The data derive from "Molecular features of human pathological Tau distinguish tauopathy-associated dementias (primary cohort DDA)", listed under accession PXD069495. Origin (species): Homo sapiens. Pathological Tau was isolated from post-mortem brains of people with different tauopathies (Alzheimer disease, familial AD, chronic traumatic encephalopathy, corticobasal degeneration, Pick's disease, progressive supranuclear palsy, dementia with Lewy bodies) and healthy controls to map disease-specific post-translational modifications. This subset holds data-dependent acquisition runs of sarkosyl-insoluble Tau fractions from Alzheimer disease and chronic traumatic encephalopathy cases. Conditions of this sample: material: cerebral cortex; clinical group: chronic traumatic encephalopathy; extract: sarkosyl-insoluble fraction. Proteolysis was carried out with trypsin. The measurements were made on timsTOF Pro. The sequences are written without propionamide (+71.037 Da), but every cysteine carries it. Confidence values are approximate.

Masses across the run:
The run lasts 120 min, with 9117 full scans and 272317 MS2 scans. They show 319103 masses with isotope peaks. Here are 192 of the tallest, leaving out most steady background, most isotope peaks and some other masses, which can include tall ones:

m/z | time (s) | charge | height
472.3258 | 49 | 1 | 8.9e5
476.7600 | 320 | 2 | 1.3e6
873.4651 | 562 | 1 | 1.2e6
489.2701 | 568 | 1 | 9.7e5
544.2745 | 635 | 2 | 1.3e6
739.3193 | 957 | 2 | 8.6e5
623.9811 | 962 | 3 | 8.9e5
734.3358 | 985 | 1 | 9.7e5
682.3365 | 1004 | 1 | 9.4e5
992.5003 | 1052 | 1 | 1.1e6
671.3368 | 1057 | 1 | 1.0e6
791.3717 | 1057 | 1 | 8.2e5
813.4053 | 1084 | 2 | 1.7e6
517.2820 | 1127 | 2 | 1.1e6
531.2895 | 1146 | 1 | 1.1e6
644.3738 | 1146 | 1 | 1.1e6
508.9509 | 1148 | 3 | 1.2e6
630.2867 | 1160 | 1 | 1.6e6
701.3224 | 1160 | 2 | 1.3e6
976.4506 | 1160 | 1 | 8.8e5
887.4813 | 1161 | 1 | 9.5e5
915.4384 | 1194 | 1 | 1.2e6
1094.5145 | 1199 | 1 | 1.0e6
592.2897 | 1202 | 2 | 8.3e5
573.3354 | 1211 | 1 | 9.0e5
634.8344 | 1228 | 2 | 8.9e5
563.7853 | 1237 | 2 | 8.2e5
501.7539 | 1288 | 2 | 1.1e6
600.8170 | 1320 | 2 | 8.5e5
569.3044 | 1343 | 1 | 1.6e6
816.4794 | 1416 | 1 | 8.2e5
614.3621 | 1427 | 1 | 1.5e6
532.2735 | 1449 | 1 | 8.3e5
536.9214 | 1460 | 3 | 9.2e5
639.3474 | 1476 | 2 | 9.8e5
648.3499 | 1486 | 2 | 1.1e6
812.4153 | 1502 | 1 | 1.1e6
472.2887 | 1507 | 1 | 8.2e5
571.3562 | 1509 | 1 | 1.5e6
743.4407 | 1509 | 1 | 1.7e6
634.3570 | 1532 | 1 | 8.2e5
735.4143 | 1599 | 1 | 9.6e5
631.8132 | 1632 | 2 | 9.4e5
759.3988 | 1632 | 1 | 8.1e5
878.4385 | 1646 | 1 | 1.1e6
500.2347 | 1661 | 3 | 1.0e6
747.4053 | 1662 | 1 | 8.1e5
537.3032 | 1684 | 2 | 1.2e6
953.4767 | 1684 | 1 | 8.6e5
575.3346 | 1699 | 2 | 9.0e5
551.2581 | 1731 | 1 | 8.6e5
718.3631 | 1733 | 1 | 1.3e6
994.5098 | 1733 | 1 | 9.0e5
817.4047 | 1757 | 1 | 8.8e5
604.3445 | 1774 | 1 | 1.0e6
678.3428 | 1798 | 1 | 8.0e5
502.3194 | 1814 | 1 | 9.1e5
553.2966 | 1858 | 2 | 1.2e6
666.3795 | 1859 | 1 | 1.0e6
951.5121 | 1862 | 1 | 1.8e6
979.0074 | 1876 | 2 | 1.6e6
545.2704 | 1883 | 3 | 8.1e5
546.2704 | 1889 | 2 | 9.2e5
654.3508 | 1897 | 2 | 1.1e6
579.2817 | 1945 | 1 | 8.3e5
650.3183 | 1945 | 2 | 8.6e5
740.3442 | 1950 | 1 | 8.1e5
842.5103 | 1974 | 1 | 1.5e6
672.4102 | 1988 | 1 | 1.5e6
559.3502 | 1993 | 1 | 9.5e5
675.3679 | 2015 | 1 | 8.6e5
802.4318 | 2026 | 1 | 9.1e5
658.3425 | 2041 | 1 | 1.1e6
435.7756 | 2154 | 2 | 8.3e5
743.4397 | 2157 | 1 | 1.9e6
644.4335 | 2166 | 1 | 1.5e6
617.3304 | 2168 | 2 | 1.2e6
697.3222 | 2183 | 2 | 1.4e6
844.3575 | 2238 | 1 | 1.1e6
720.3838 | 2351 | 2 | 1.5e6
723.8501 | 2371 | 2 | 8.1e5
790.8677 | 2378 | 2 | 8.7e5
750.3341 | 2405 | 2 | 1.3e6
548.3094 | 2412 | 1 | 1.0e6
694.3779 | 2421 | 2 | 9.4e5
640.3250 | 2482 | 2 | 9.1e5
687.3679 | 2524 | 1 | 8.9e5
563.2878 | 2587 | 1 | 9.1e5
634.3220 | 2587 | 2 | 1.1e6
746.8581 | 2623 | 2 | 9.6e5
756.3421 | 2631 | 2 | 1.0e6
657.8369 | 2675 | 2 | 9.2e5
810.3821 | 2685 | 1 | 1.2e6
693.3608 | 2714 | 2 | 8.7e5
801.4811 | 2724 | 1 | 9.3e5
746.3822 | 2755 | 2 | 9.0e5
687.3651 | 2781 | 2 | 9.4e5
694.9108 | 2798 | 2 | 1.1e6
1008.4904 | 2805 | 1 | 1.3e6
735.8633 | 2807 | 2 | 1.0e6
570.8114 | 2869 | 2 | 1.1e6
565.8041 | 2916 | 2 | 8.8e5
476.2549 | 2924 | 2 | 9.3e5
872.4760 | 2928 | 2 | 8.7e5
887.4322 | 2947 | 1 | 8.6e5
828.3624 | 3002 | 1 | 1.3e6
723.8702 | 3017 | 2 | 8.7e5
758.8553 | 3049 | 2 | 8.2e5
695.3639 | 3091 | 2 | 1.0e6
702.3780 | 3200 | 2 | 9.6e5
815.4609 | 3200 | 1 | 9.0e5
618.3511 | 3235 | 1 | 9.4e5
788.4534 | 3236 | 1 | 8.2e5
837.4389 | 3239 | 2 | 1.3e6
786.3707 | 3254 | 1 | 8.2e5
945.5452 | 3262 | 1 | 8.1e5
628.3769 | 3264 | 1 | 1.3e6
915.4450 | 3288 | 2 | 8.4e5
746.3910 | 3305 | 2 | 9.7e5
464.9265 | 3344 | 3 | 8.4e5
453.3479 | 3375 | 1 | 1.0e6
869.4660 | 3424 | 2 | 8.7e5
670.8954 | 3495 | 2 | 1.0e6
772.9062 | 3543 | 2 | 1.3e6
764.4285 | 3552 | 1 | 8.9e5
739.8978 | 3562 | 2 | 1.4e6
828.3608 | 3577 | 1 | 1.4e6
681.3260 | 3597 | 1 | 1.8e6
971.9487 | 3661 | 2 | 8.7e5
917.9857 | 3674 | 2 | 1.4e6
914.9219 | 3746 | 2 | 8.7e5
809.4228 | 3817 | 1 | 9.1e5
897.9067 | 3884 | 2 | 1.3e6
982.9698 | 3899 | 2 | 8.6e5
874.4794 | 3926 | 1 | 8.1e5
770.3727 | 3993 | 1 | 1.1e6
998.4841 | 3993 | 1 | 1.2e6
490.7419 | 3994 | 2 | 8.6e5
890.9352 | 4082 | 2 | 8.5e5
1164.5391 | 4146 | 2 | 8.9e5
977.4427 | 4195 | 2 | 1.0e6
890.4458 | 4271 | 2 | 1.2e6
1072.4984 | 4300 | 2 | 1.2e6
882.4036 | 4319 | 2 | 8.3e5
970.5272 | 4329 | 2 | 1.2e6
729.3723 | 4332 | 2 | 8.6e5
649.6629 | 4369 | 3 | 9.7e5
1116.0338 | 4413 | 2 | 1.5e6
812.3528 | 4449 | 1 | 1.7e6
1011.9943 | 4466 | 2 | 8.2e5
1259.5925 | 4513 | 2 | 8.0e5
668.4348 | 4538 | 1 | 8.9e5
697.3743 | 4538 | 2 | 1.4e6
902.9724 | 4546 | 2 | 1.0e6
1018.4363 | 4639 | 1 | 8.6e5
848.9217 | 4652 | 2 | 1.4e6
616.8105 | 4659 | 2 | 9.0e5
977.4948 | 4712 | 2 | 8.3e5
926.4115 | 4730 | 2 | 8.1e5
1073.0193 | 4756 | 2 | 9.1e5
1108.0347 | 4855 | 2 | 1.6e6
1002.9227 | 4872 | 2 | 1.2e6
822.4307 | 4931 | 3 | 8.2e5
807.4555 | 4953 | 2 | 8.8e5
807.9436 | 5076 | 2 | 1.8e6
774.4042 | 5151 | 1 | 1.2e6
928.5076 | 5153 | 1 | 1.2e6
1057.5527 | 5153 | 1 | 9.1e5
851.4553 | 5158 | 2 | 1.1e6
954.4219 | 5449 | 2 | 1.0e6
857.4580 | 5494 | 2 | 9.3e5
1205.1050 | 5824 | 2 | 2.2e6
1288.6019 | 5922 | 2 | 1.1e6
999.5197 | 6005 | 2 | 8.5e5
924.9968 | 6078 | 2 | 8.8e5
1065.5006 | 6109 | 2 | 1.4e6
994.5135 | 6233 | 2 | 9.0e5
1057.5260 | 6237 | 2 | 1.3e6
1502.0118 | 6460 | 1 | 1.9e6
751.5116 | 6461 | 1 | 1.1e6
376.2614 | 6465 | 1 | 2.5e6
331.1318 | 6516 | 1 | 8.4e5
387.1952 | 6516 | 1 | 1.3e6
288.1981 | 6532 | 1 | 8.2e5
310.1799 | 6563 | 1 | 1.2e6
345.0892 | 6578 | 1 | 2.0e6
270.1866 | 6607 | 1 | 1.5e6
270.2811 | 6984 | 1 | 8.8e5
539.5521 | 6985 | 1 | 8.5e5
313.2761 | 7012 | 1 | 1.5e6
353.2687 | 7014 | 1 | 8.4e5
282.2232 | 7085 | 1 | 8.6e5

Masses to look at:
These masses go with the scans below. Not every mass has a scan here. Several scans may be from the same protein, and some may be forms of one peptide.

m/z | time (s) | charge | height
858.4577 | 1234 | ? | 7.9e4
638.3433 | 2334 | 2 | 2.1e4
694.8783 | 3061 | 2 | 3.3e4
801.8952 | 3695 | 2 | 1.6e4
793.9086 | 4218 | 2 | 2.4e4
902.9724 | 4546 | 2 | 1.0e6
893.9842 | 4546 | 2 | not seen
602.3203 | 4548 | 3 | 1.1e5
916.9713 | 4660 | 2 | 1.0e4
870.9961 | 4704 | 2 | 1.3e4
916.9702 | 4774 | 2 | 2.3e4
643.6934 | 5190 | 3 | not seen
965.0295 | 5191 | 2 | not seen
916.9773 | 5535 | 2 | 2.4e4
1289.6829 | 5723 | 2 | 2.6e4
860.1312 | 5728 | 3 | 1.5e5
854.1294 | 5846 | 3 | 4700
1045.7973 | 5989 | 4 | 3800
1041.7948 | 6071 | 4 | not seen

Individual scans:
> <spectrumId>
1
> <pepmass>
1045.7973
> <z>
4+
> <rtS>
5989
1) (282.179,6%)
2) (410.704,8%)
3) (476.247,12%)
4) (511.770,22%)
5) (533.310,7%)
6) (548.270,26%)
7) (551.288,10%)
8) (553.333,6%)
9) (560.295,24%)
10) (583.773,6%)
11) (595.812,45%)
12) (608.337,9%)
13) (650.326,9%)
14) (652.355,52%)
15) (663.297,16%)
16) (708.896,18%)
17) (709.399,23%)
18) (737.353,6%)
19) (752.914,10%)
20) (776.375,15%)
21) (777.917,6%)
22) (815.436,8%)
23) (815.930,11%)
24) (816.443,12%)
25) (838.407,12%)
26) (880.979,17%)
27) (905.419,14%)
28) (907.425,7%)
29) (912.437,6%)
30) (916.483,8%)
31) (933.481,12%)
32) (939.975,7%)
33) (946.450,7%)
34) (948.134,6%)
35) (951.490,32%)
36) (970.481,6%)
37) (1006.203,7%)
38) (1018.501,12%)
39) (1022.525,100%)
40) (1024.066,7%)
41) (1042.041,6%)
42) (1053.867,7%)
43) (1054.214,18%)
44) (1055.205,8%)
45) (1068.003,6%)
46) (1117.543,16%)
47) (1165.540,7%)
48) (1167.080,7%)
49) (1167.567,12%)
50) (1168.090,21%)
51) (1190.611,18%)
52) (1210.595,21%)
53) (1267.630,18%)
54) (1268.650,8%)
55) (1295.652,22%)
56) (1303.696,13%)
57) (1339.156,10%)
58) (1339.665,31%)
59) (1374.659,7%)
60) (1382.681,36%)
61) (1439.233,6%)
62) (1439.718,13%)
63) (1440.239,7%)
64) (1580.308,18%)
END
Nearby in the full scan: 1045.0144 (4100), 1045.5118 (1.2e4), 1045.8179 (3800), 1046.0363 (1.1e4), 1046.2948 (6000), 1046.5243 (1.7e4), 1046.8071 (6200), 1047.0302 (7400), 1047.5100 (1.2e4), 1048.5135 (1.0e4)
Peptide: AVDHINSTIAPALISSGLSVVEQEKLDNLM[+15.9949]LELDGTENK
Assignment confidence: confident
Protein: Gamma-enolase (ENO2, P09104)
Fragment annotation:
282.179 int IAP
410.704 b8-H2O²⁺
476.247 b9²⁺
511.770 b10²⁺
548.270 y5
551.288 b11-H2O²⁺
560.295 b11²⁺
595.812 b12²⁺
650.326 b6
652.355 b13²⁺
663.297 y6
708.896 b14²⁺
709.399 b14²⁺ M+1
737.353 b7
776.375 y7
815.436 b17-H2O²⁺
815.930 b17-NH3²⁺
838.407 b8
880.979 b18²⁺
905.419 y8
933.481 b9-H2O
951.490 b9
1018.501 y9
1022.525 b10
1068.003 y18²⁺
1117.543 y19²⁺
1165.540 y10
1167.080 y20²⁺
1190.611 b12
1210.595 y21²⁺
1295.652 y23²⁺
1303.696 b13
1339.156 y24²⁺
1339.665 y24²⁺ M+1
1374.659 y12-H2O
1382.681 y25²⁺
1439.233 y26²⁺

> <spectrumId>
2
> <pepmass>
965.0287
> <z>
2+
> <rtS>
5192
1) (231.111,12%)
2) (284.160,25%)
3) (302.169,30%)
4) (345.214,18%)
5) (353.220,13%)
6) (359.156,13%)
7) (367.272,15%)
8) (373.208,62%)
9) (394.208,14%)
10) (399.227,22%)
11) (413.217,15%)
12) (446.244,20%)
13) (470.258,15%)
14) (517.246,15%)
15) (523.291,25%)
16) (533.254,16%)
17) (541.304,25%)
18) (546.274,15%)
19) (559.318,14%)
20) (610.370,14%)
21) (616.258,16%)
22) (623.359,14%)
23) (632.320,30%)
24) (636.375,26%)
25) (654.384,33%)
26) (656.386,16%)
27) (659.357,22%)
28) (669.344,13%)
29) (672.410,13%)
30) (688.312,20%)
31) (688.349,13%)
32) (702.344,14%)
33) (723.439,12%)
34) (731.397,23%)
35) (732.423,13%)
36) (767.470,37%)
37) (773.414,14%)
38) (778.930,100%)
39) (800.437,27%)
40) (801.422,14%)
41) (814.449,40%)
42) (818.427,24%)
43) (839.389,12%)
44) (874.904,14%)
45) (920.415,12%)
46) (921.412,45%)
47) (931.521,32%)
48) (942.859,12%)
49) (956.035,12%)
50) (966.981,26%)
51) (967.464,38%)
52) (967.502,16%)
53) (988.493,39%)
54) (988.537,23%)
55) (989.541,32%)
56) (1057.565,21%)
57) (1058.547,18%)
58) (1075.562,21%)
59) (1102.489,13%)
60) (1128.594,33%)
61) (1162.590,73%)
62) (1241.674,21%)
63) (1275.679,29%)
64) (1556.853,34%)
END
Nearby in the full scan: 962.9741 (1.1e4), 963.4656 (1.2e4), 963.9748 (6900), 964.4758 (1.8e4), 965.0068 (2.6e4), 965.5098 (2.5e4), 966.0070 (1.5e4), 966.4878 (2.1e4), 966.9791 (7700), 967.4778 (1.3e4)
Peptide: STIAPALISSGLSVVEQEK
Assignment confidence: confident
Protein: Gamma-enolase (ENO2, P09104)
Fragment annotation:
284.160 b3-H2O
302.169 b3
345.214 a4
353.220 int IAPA
373.208 b4
470.258 b5
523.291 b6-H2O
533.254 y4
541.304 b6
632.320 y5
636.375 b7-H2O
654.384 b7
731.397 y6
767.470 b8
778.930 y15²⁺
814.449 y16²⁺
818.427 y7
931.521 y8
956.035 parent-H2O²⁺
988.537 y9
1057.565 y10-H2O
1058.547 y10-NH3
1075.562 y10
1162.590 y11
1275.679 y12
1556.853 y15

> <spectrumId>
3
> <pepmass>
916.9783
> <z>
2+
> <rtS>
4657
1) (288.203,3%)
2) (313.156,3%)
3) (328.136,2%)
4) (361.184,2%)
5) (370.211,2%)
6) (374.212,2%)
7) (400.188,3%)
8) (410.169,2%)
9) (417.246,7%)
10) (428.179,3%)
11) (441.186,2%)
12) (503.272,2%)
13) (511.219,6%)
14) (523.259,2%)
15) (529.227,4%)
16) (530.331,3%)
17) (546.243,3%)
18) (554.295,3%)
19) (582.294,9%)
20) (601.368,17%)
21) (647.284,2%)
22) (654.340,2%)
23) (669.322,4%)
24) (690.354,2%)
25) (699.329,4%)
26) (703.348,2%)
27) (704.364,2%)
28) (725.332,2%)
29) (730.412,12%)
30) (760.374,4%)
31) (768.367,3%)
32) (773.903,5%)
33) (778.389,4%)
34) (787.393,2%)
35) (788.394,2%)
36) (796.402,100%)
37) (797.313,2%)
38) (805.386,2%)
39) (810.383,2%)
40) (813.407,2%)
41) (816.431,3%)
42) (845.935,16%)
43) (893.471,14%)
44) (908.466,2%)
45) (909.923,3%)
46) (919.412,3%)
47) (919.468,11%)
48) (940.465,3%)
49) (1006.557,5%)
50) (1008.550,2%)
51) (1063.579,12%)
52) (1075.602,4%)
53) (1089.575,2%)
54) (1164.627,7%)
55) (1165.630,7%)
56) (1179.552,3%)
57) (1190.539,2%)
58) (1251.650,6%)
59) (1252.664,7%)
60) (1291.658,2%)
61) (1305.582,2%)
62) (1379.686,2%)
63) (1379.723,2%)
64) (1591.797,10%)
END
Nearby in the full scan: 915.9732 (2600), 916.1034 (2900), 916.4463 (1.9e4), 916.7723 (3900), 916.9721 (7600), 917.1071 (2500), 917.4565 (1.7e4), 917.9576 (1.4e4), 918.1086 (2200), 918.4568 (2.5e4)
Peptide: AAVPS[+27.9949]GASTGIYEALELR
Assignment confidence: fairly confident
Protein: Gamma-enolase (ENO2, P09104) (or a close relative)
Fragment annotation:
288.203 y2
417.246 y3
428.179 int PS[+27.9949]GAS
529.227 int PS[+27.9949]GAST
530.331 y4
554.295 a7
582.294 b7
601.368 y5
669.322 b8
730.412 y6
787.393 y15-H2O²⁺
796.402 y15²⁺
845.935 y16²⁺
893.471 y7
908.466 parent-NH3²⁺
940.465 b11
1006.557 y8
1063.579 y9
1164.627 y10
1165.630 y10 M+1
1251.650 y11
1252.664 y11 M+1
1379.723 y13
1591.797 y15

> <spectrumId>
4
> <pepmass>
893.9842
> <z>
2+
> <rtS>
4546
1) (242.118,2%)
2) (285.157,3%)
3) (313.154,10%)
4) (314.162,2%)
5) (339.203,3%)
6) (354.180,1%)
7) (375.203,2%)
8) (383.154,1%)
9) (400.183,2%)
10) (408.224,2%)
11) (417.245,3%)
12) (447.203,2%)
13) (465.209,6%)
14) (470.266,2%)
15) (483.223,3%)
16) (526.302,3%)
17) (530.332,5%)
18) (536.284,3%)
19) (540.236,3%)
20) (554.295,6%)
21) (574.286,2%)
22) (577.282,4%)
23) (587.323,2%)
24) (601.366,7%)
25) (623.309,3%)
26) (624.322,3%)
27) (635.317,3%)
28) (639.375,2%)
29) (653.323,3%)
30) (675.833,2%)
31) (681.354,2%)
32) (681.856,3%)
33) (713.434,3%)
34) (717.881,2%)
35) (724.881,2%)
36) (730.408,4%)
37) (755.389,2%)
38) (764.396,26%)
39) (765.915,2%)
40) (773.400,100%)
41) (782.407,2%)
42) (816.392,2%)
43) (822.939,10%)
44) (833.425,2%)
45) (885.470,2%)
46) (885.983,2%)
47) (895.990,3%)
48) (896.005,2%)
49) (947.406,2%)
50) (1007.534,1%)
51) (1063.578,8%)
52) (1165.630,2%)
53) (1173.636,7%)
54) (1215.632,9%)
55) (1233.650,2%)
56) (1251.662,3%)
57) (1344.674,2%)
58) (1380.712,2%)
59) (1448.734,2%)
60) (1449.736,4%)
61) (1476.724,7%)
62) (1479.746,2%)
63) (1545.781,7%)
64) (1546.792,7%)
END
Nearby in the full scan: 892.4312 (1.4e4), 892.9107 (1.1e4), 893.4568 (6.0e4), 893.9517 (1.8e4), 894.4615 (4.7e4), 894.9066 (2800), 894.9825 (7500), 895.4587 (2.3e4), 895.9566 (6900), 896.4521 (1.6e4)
Against scan 3, this peptide measures about 45.99 Da lighter. The peaks in common include that scan's y3, y4, y5, y6 and y9. Moved by the same mass, divided by the ion's charge: scan 3's y15 to 1545.781, y15²⁺ to 773.400, y16²⁺ to 822.939.
Peptide: AAVPSGAST[-18.0106]GIYEALELR
Assignment confidence: tentative
Also possible: AAVPSGAS[-18.0106]TGIYEALELR (tentative)
Localization is not certain.
Protein: Gamma-enolase (ENO2, P09104) (or a close relative)
Fragment annotation, assuming the first:
339.203 b4
400.183 int PSGAS
408.224 b5-H2O
417.245 y3
483.223 int PSGAST[-18.0106]
526.302 a7
530.332 y4
536.284 b7-H2O
554.295 b7
601.366 y5
623.309 b8-H2O
681.354 y13²⁺
681.856 y13²⁺ M+1
724.881 y14²⁺
730.408 y6
764.396 y15-H2O²⁺
773.400 y15²⁺
822.939 y16²⁺
885.470 parent-NH3²⁺
1063.578 y9
1215.632 y11-H2O
1233.650 y11
1344.674 y13-NH3
1448.734 y14
1545.781 y15
1546.792 y15 M+1

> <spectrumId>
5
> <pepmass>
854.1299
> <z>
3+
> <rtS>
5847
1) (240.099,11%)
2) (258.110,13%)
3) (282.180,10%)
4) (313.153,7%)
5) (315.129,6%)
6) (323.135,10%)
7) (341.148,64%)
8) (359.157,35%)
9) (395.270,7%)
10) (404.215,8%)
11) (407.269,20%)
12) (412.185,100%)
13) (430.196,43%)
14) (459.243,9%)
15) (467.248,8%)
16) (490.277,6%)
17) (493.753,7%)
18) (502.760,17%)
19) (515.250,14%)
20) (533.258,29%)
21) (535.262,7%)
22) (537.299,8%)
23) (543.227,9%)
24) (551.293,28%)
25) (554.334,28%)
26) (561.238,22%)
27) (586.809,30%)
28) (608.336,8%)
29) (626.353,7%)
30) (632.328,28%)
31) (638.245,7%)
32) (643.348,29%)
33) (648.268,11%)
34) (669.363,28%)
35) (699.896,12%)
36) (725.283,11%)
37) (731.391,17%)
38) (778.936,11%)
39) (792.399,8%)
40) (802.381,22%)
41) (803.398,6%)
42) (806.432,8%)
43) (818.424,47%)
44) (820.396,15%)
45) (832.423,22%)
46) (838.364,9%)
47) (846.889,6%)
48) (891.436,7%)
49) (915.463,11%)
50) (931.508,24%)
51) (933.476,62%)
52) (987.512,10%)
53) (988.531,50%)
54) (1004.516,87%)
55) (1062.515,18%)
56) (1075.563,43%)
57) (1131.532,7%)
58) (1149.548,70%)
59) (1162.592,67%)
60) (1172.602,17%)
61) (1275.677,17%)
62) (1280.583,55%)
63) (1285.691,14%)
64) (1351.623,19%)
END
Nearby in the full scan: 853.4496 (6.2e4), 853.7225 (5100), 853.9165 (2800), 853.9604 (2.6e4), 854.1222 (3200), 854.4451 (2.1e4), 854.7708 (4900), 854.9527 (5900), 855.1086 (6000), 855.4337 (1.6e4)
Peptide: AVDHINST[-18.0106]IAPALISSGLSVVEQEK
Assignment confidence: doubtful
Also possible: AVDHINS[-18.0106]TIAPALISSGLSVVEQEK (doubtful); AVD[-18.0106]HINSTIAPALISSGLSVVEQEK (doubtful)
Localization is not certain.
Protein: Gamma-enolase (ENO2, P09104)
Fragment annotation, assuming the first:
240.099 int EQ-H2O
258.110 int EQ
282.180 int IAP
404.215 y3
467.248 b9²⁺
493.753 b10-H2O²⁺
502.760 b10²⁺
515.250 y4-H2O
533.258 y4
551.293 b11²⁺
586.809 b12²⁺
632.328 y5
643.348 b13²⁺
699.896 b14²⁺
731.391 y6
778.936 y15²⁺
792.399 a8
802.381 b8-H2O
806.432 b17-H2O²⁺
818.424 y7
820.396 b8
915.463 b9-H2O
931.508 y8
933.476 b9
988.531 y9
1004.516 b10
1075.563 y10
1162.592 y11
1172.602 b12
1275.677 y12
1285.691 b13

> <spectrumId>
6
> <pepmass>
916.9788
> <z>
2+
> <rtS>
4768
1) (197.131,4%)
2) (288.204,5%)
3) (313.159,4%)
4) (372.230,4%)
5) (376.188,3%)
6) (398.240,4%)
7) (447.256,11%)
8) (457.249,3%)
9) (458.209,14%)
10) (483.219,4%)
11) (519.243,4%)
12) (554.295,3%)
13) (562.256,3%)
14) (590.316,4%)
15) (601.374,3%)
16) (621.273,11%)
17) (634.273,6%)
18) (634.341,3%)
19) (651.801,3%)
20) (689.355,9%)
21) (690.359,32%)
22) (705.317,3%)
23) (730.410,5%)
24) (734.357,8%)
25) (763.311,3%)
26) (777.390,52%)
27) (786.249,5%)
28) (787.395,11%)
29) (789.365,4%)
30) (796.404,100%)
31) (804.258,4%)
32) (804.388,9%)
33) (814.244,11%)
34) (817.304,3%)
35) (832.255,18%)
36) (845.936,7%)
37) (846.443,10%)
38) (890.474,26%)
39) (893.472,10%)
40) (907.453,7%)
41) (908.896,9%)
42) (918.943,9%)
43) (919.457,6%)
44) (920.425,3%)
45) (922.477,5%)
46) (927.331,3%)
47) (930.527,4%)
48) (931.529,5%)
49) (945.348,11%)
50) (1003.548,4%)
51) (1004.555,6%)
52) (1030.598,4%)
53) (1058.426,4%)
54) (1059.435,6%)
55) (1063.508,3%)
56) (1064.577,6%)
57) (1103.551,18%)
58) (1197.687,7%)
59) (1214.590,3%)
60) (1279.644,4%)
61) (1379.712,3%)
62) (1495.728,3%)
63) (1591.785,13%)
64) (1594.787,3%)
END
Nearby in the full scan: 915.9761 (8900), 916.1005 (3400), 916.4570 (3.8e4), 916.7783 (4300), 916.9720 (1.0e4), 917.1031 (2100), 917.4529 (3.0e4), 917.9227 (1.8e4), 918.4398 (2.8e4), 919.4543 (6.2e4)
Peptide: AAVPSGAS[+27.9949]TGIYEALELR
Assignment confidence: doubtful
Also possible: AAVPSGAST[+27.9949]GIYEALELR (doubtful)
Localization is not certain.
Protein: Gamma-enolase (ENO2, P09104) (or a close relative), if the peptide is right
Fragment annotation, assuming the first:
288.204 y2
554.295 b7
601.374 y5
730.410 y6
787.395 y15-H2O²⁺
796.404 y15²⁺
845.936 y16²⁺
846.443 y16²⁺ M+1
893.472 y7
922.477 b11-H2O
1103.551 b12
1279.644 y11
1591.785 y15

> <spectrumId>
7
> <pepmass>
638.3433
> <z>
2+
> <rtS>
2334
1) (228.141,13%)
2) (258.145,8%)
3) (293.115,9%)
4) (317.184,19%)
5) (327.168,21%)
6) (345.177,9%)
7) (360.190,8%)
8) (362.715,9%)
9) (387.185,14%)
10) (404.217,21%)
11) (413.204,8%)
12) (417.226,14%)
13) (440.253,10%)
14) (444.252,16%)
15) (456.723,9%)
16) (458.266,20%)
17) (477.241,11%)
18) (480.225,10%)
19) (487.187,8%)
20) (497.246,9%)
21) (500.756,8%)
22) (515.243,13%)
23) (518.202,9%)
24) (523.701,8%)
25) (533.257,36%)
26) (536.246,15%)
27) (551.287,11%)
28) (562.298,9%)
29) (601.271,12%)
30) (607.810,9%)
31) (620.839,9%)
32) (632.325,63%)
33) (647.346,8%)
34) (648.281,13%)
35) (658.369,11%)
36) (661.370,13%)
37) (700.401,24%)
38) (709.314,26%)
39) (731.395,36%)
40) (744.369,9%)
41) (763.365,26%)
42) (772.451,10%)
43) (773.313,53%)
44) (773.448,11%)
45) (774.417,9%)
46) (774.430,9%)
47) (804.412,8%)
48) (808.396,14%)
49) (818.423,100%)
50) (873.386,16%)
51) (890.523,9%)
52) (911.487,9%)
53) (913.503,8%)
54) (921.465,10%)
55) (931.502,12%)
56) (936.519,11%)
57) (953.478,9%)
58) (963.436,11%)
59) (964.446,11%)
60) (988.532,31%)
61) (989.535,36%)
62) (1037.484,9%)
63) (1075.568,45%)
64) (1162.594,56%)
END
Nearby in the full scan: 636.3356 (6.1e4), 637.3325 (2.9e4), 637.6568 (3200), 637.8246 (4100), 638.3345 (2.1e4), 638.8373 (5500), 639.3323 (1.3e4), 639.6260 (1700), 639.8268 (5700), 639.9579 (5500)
Compared with scan 2, the neutral mass is about 653.37 Da lighter. Shared peaks include that scan's y4, y5, y6, y7, y8, y9, y10 and y11.
Peptide: ISSGLSVVEQEK
Assignment confidence: confident
Protein: Gamma-enolase (ENO2, P09104)
Fragment annotation:
258.145 y2-H2O
317.184 a4
327.168 b4-H2O
345.177 b4
387.185 y3-NH3
404.217 y3
440.253 b5-H2O
515.243 y4-H2O
533.257 y4
632.325 y5
731.395 y6
818.423 y7
913.503 y8-H2O
931.502 y8
988.532 y9
989.535 y9 M+1
1075.568 y10
1162.594 y11

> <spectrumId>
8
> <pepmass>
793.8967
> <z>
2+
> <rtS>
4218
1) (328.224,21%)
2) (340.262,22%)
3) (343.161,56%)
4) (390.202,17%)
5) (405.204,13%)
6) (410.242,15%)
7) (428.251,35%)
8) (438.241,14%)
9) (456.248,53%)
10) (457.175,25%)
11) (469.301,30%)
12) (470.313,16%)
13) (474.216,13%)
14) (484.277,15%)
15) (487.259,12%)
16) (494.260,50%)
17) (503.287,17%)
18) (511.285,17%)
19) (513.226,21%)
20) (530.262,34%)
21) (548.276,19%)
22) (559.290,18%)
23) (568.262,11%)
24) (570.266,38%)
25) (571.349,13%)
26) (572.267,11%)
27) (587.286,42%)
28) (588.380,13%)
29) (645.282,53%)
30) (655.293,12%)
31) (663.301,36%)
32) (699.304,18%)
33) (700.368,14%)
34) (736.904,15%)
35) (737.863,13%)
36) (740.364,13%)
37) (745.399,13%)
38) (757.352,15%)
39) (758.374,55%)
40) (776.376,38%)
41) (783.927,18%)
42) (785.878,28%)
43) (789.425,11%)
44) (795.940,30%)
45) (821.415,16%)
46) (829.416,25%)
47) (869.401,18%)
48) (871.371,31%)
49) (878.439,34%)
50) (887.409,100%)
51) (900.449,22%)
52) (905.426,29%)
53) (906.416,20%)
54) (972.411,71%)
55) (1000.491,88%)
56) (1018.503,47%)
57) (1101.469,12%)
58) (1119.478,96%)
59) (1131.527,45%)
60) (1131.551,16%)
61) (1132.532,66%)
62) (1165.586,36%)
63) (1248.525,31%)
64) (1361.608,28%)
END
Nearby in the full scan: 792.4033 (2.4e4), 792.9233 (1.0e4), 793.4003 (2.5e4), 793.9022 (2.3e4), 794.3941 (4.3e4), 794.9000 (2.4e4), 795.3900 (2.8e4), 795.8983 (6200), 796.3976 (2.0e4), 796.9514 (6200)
Peptide: no confident match

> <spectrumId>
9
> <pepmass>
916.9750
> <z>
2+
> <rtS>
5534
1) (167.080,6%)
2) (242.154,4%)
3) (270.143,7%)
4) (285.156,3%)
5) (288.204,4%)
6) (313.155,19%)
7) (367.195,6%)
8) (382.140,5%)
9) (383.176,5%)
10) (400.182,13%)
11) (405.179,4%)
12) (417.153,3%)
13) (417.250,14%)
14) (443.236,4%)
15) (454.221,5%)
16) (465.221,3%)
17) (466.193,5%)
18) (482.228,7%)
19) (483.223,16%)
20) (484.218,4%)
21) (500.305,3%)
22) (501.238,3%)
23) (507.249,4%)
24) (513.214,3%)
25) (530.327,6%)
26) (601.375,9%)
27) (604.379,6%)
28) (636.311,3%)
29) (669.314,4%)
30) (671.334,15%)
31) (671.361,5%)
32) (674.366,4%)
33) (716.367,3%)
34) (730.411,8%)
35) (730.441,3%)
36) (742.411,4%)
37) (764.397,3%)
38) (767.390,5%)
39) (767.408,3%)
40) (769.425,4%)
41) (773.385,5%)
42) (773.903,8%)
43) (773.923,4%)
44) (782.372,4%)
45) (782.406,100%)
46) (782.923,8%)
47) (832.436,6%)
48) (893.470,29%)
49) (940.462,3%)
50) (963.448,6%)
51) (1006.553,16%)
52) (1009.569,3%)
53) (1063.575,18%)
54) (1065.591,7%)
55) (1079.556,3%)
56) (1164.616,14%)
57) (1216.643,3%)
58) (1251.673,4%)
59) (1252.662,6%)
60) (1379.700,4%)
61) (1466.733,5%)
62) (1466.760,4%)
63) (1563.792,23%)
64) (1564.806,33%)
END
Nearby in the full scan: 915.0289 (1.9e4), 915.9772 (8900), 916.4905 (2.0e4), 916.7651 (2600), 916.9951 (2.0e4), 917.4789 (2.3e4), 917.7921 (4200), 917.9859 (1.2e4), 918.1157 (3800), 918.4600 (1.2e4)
Same precursor as scan 3, but 15 min later. A modification may sit on another residue here, which would move the fragments between the two sites. Recurring here: scan 3's y5, y6, y7, y8, y9, y10, y11 and y13.
Peptide: [+27.9949]-AAVPSGASTGIYEALELR
Assignment confidence: fairly confident
Protein: Gamma-enolase (ENO2, P09104) (or a close relative)
Fragment annotation:
242.154 a3
270.143 b3
288.204 y2
367.195 b4
400.182 int PSGAS
417.250 y3
454.221 b5
530.327 y4
601.375 y5
669.314 b8
730.411 y6
773.385 y15-H2O²⁺
773.903 y15-NH3²⁺
782.406 y15²⁺
893.470 y7
940.462 b11
1006.553 y8
1063.575 y9
1164.616 y10
1251.673 y11
1379.700 y13
1466.760 y14
1563.792 y15
1564.806 y15 M+1

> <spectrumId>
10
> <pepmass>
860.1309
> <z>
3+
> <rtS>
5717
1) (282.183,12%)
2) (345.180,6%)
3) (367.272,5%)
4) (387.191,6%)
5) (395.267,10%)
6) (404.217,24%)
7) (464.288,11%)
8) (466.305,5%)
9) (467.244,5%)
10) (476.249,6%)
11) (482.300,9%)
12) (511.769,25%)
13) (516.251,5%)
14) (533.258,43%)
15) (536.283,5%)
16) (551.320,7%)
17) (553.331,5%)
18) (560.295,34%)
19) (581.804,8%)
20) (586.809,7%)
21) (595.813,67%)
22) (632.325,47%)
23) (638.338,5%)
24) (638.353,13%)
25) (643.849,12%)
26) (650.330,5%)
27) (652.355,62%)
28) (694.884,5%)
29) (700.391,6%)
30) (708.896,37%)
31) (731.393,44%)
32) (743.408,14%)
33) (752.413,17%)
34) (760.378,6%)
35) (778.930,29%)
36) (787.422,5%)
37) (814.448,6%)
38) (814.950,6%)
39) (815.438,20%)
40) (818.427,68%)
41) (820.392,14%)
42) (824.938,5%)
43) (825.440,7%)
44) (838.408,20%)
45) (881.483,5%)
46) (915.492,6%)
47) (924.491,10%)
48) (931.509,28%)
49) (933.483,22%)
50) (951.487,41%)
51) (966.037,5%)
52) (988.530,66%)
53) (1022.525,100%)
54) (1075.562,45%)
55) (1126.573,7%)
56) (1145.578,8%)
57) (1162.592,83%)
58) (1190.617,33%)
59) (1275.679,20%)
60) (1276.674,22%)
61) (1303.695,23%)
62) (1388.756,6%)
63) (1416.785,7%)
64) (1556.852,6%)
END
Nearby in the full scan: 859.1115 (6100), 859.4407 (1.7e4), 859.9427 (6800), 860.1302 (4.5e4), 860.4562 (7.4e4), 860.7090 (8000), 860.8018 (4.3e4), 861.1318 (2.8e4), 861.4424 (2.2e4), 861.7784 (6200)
Compared with scan 2, this peptide measures about 649.33 Da heavier. Shared peaks include scan 2's y8, y9, y10, y11, y12, y15, y15²⁺ and y16²⁺. Moved by the same mass: that scan's b3 to 951.487 (b9 here), b4 to 1022.525 (b10 here), b6 to 1190.617 (b12 here), b7 to 1303.695 (b13 here), b8 to 1416.785 (b14 here).
Peptide: AVDHINSTIAPALISSGLSVVEQEK
Assignment confidence: confident
Protein: Gamma-enolase (ENO2, P09104)
Fragment annotation:
282.183 int IAP
387.191 y3-NH3
395.267 int PALI
404.217 y3
467.244 b9-H2O²⁺
476.249 b9²⁺
482.300 int PALIS
511.769 b10²⁺
533.258 y4
536.283 b5
560.295 b11²⁺
581.804 y11²⁺
586.809 b12-H2O²⁺
595.813 b12²⁺
632.325 y5
638.338 y12²⁺
650.330 b6
652.355 b13²⁺
694.884 y13²⁺
708.896 b14²⁺
731.393 y6
743.408 b15-H2O²⁺
752.413 b15²⁺
778.930 y15²⁺
787.422 b16-NH3²⁺
814.448 y16²⁺
814.950 y16²⁺ M+1
815.438 b17-H2O²⁺
818.427 y7
820.392 b8-H2O
838.408 b8
915.492 b19-H2O²⁺
924.491 b19²⁺
931.509 y8
933.483 b9-H2O
951.487 b9
988.530 y9
1022.525 b10
1075.562 y10
1145.578 y11-NH3
1162.592 y11
1190.617 b12
1275.679 y12
1276.674 y12 M+1
1303.695 b13
1388.756 y13
1416.785 b14
1556.852 y15

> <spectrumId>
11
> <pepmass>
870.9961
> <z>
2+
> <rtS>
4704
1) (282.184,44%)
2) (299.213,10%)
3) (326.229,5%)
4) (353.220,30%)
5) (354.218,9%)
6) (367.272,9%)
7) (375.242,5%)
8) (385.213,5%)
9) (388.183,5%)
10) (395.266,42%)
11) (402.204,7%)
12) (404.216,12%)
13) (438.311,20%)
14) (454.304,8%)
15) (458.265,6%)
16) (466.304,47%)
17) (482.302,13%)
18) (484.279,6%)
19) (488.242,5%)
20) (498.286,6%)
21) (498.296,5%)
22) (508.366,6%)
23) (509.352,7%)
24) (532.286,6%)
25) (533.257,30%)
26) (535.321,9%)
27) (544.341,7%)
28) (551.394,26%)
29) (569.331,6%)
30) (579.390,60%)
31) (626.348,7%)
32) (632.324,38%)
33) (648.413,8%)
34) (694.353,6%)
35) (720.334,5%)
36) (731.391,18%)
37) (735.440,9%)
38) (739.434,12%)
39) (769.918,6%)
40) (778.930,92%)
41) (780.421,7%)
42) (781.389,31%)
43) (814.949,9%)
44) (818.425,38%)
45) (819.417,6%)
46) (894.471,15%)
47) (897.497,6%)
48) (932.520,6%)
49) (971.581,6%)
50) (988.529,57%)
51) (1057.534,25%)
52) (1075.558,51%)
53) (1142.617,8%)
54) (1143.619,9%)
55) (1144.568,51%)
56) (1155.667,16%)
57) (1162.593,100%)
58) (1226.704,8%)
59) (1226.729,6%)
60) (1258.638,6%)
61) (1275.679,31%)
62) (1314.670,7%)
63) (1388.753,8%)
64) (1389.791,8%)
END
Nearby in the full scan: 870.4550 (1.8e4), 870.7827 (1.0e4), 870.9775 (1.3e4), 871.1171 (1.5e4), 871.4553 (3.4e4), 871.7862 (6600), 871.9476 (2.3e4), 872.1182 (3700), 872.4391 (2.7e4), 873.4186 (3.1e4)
Against scan 2, this peptide measures about 188.07 Da lighter. The peaks in common include scan 2's y5, y6, y7, y9, y10, y11, y12 and y15²⁺.
Peptide: IAPALISSGLSVVEQEK
Assignment confidence: confident
Protein: Gamma-enolase (ENO2, P09104)
Fragment annotation:
282.184 b3
353.220 b4
395.266 int PALI
404.216 y3
438.311 a5
466.304 b5
533.257 y4
551.394 a6
569.331 int PALISS
579.390 b6
632.324 y5
648.413 b7-H2O
731.391 y6
735.440 b8-H2O
769.918 y15-H2O²⁺
778.930 y15²⁺
818.425 y7
988.529 y9
1057.534 y10-H2O
1075.558 y10
1144.568 y11-H2O
1162.593 y11
1258.638 y12-NH3
1275.679 y12
1388.753 y13

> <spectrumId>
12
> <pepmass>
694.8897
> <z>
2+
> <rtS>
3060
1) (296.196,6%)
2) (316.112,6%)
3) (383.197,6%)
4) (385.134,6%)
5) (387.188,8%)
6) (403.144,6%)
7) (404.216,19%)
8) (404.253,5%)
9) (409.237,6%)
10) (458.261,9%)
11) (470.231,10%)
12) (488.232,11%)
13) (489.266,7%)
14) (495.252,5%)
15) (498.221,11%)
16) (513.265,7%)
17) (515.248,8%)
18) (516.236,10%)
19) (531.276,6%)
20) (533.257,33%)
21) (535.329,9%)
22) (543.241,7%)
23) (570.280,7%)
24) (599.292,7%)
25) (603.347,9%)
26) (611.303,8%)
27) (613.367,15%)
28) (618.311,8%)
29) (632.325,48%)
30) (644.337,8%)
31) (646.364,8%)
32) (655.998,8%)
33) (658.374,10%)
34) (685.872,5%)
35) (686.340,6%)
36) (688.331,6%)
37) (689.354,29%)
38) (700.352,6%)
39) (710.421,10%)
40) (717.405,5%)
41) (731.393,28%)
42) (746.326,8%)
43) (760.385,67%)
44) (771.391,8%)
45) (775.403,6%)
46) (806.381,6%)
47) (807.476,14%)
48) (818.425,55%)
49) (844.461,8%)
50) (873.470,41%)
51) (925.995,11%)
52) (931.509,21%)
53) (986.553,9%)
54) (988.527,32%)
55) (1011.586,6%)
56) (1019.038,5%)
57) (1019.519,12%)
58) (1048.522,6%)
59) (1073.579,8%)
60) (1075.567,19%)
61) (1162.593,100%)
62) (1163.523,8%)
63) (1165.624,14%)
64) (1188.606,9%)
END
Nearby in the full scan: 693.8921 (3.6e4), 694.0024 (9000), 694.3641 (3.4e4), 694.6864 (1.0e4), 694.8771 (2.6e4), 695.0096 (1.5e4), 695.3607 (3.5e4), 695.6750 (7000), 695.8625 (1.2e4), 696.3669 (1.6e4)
Against scan 7, the neutral mass is about 113.09 Da heavier. Recurring here: scan 7's y4, y5, y6, y7, y8, y9, y10 and y11. Shifted by that mass: that scan's b4 to 458.261 (b5 here).
Peptide: LISSGLSVVEQEK
Assignment confidence: confident
Protein: Gamma-enolase (ENO2, P09104)
Fragment annotation:
296.196 b3-H2O
387.188 y3-NH3
404.216 y3
458.261 b5
515.248 y4-H2O
516.236 y4-NH3
533.257 y4
632.325 y5
658.374 b7
731.393 y6
818.425 y7
931.509 y8
988.527 y9
1075.567 y10
1162.593 y11

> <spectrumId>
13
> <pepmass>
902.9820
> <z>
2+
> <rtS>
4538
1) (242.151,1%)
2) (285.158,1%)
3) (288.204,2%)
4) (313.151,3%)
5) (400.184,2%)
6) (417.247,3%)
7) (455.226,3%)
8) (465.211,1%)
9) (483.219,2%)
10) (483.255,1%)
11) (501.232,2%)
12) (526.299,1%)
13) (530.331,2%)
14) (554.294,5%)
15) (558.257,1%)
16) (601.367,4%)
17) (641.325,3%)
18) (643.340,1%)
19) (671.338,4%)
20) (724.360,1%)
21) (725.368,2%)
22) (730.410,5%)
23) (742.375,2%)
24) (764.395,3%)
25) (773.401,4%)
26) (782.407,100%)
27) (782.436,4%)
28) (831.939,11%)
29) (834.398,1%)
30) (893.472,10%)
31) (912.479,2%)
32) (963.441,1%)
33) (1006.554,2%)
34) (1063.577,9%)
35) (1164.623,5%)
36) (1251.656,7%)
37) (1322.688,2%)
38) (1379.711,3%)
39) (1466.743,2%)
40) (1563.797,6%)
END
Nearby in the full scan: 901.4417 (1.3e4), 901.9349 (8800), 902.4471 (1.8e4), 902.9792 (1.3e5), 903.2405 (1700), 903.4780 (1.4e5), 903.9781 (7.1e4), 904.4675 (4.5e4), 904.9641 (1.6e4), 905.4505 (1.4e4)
Compared with scan 9, this peptide measures about 27.99 Da lighter. Shared peaks include scan 9's y8, y9, y10, y11, y13, y14, y15 and y15²⁺. Shifted by that mass: that scan's b3 to 242.151, b8 to 641.325, b11 to 912.479.
Peptide: AAVPSGASTGIYEALELR
Assignment confidence: confident
Protein: Gamma-enolase (ENO2, P09104) (or a close relative)
Fragment annotation:
242.151 b3
288.204 y2
313.151 int PSGA
400.184 int PSGAS
417.247 y3
483.255 b6
501.232 int PSGAST
526.299 a7
530.331 y4
554.294 b7
601.367 y5
641.325 b8
724.360 b9-H2O
725.368 y14-NH3²⁺
730.410 y6
742.375 b9
773.401 y15-H2O²⁺
782.407 y15²⁺
831.939 y16²⁺
893.472 y7
912.479 b11
1006.554 y8
1063.577 y9
1164.623 y10
1251.656 y11
1322.688 y12
1379.711 y13
1466.743 y14
1563.797 y15

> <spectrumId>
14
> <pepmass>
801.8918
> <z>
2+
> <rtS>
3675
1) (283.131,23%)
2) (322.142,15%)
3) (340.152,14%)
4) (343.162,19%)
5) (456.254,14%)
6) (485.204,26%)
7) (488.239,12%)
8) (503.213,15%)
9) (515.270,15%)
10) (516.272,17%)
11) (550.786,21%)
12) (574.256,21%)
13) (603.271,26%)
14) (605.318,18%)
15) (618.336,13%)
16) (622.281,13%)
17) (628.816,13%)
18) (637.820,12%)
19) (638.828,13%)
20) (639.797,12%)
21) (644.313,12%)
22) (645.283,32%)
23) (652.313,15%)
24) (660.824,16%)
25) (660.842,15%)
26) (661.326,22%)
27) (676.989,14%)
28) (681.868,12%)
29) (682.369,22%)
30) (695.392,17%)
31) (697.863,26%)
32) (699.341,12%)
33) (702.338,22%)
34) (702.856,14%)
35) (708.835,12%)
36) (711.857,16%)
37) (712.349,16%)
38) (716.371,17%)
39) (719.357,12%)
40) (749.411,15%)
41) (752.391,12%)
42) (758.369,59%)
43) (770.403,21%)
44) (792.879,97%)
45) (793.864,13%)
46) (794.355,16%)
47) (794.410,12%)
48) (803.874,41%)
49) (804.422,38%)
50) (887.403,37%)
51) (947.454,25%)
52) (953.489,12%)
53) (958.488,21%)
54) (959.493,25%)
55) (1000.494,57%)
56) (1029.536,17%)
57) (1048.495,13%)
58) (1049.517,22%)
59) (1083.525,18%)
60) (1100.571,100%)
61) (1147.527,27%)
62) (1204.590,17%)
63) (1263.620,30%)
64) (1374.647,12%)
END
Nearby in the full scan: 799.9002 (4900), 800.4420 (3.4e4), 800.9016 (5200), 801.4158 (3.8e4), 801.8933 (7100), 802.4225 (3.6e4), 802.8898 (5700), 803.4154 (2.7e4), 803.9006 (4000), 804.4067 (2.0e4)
Peptide: LDNLM[+15.9949]LELDGT[-18.0106]ENK
Assignment confidence: tentative
Also possible: LDNLM[+15.9949]LELD[-18.0106]GTENK (doubtful); LDNLM[+15.9949]LELDGTE[-18.0106]NK (doubtful)
Localization is not certain.
Protein: Gamma-enolase (ENO2, P09104)
Fragment annotation, assuming the first:
343.162 b3
456.254 b4
603.271 b5
645.283 y6
699.341 b6-NH3
716.371 b6
758.369 y7
792.879 parent-H2O²⁺
887.403 y8
958.488 b8
959.493 b8 M+1
1000.494 y9
1083.525 y10-CH4SO
1147.527 y10
1374.647 y12

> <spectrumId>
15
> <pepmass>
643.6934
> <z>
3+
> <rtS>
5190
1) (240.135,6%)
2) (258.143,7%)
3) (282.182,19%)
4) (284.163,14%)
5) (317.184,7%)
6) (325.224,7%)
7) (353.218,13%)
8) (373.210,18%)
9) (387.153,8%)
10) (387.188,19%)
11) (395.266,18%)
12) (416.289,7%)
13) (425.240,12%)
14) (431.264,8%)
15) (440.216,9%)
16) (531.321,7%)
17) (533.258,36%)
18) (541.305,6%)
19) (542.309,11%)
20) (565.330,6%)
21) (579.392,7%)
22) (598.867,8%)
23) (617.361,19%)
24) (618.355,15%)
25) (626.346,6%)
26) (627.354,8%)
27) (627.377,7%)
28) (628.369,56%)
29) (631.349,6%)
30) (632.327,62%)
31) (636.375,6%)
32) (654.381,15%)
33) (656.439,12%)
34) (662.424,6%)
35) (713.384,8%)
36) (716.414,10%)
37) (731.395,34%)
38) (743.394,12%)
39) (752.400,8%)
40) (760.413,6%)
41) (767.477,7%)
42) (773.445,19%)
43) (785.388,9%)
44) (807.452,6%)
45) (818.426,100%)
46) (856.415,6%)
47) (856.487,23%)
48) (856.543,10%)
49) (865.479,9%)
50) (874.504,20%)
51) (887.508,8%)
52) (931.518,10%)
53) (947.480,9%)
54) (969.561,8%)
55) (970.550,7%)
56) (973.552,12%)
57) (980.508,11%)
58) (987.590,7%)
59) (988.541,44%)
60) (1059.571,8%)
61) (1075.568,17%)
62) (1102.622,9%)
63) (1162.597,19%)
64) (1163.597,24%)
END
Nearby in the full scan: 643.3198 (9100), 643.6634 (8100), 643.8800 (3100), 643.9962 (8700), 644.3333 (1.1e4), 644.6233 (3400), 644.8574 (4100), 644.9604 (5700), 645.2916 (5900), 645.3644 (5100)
Same neutral mass as scan 2, at another charge and at about the same time. The peaks in common include that scan's y4, y5, y6, y7, y8, y9, y10 and y11.
Peptide: STIAPALISSGLSVVEQEK
Assignment confidence: confident
Protein: Gamma-enolase (ENO2, P09104)
Fragment annotation:
240.135 int APA
258.143 y2-H2O
282.182 int IAP
284.163 b3-H2O
353.218 int IAPA
373.210 b4
387.153 int EQE
387.188 y3-NH3
395.266 int PALI
533.258 y4
541.305 b6
632.327 y5
636.375 b7-H2O
654.381 b7
713.384 y6-H2O
731.395 y6
767.477 b8
818.426 y7
931.518 y8
988.541 y9
1075.568 y10
1162.597 y11
1163.597 y11 M+1

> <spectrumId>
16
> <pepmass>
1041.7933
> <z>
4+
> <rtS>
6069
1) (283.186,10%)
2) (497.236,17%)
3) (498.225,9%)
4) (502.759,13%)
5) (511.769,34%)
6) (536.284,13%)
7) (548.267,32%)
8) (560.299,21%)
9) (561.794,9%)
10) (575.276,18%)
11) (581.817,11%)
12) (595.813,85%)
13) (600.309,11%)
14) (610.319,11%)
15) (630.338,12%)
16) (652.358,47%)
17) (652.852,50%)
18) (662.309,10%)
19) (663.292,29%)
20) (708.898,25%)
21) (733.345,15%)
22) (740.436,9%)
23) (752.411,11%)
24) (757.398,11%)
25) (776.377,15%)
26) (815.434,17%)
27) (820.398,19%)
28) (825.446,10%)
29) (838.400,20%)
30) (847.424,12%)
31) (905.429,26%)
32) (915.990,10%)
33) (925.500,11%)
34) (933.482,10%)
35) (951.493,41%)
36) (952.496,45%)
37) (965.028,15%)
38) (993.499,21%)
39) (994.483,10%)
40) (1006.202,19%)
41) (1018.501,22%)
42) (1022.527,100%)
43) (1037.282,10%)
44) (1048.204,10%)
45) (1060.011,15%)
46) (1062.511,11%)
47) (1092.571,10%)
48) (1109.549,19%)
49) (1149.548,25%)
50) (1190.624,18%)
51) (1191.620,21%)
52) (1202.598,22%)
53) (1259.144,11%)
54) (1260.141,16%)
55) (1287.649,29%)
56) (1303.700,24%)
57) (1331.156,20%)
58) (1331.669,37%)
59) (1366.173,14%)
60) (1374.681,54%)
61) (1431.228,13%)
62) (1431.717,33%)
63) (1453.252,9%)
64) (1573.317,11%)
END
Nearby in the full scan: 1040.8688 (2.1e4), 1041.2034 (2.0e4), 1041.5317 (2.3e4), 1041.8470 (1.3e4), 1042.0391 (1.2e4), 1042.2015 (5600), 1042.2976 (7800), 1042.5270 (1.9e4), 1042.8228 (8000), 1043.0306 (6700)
Compared with scan 1, the neutral mass is about 16.02 Da lighter. Recurring here: that scan's b13, b13²⁺, b14²⁺, y5, y6, y7, y8 and y9. Moved by the same mass, divided by the ion's charge: that scan's y10 to 1149.548, y18²⁺ to 1060.011, y19²⁺ to 1109.549, y21²⁺ to 1202.598, y23²⁺ to 1287.649.
Peptide: AVDHINSTIAPALISSGLSVVEQEKLDNLMLELDGTENK
Assignment confidence: confident
Protein: Gamma-enolase (ENO2, P09104)
Fragment annotation:
502.759 b10-H2O²⁺
511.769 b10²⁺
536.284 b5
548.267 y5
560.299 b11²⁺
575.276 y10²⁺
595.813 b12²⁺
652.358 b13²⁺
663.292 y6
708.898 b14²⁺
752.411 b15²⁺
776.377 y7
815.434 b17-H2O²⁺
820.398 b8-H2O
838.400 b8
905.429 y8
915.990 b19-NH3²⁺
933.482 b9-H2O
951.493 b9
952.496 b9 M+1
965.028 b20-H2O²⁺
1018.501 y9
1022.527 b10
1037.282 parent-H2O⁴⁺
1048.204 y29³⁺
1060.011 y18²⁺
1109.549 y19²⁺
1149.548 y10
1190.624 b12
1191.620 b12 M+1
1202.598 y21²⁺
1259.144 y22²⁺
1287.649 y23²⁺
1303.700 b13
1331.156 y24²⁺
1331.669 y24²⁺ M+1
1366.173 y25-NH3²⁺
1374.681 y25²⁺
1431.228 y26²⁺
1431.717 y26²⁺ M+1

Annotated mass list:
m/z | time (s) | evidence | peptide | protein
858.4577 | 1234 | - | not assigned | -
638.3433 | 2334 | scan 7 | ISSGLSVVEQEK | ENO2
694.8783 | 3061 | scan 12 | LISSGLSVVEQEK | ENO2
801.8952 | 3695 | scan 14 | LDNLM[+15.9949]LELDGT[-18.0106]ENK (site uncertain) | ENO2
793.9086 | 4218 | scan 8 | not assigned | -
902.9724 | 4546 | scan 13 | AAVPSGASTGIYEALELR | ENO2 (or a close relative)
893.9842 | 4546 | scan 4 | AAVPSGAST[-18.0106]GIYEALELR (site uncertain) | ENO2 (or a close relative)
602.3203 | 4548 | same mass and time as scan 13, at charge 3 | AAVPSGASTGIYEALELR | ENO2 (or a close relative)
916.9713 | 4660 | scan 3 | AAVPS[+27.9949]GASTGIYEALELR | ENO2 (or a close relative)
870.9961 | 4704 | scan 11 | IAPALISSGLSVVEQEK | ENO2
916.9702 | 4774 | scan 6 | AAVPSGAS[+27.9949]TGIYEALELR (only a guess) | ENO2 (or a close relative), if the peptide is right
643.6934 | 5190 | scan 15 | STIAPALISSGLSVVEQEK | ENO2
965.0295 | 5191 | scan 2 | STIAPALISSGLSVVEQEK | ENO2
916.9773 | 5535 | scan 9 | [+27.9949]-AAVPSGASTGIYEALELR | ENO2 (or a close relative)
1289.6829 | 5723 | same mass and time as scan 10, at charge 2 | AVDHINSTIAPALISSGLSVVEQEK | ENO2
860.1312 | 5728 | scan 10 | AVDHINSTIAPALISSGLSVVEQEK | ENO2
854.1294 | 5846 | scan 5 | AVDHINST[-18.0106]IAPALISSGLSVVEQEK (site uncertain) | ENO2
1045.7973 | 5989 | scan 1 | AVDHINSTIAPALISSGLSVVEQEKLDNLM[+15.9949]LELDGTENK | ENO2
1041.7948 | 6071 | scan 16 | AVDHINSTIAPALISSGLSVVEQEKLDNLMLELDGTENK | ENO2

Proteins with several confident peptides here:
- Scans 1, 2, 3, 4, 5, 7, 9, 10, 11, 12, 13, 14, 15 and 16: 8 peptides of Gamma-enolase (ENO2, P09104). These scans cover residues 33-50 and 65-103 of its 434 residues. 1 of the peptides could also come from a close relative. Scan 6 may belong here too.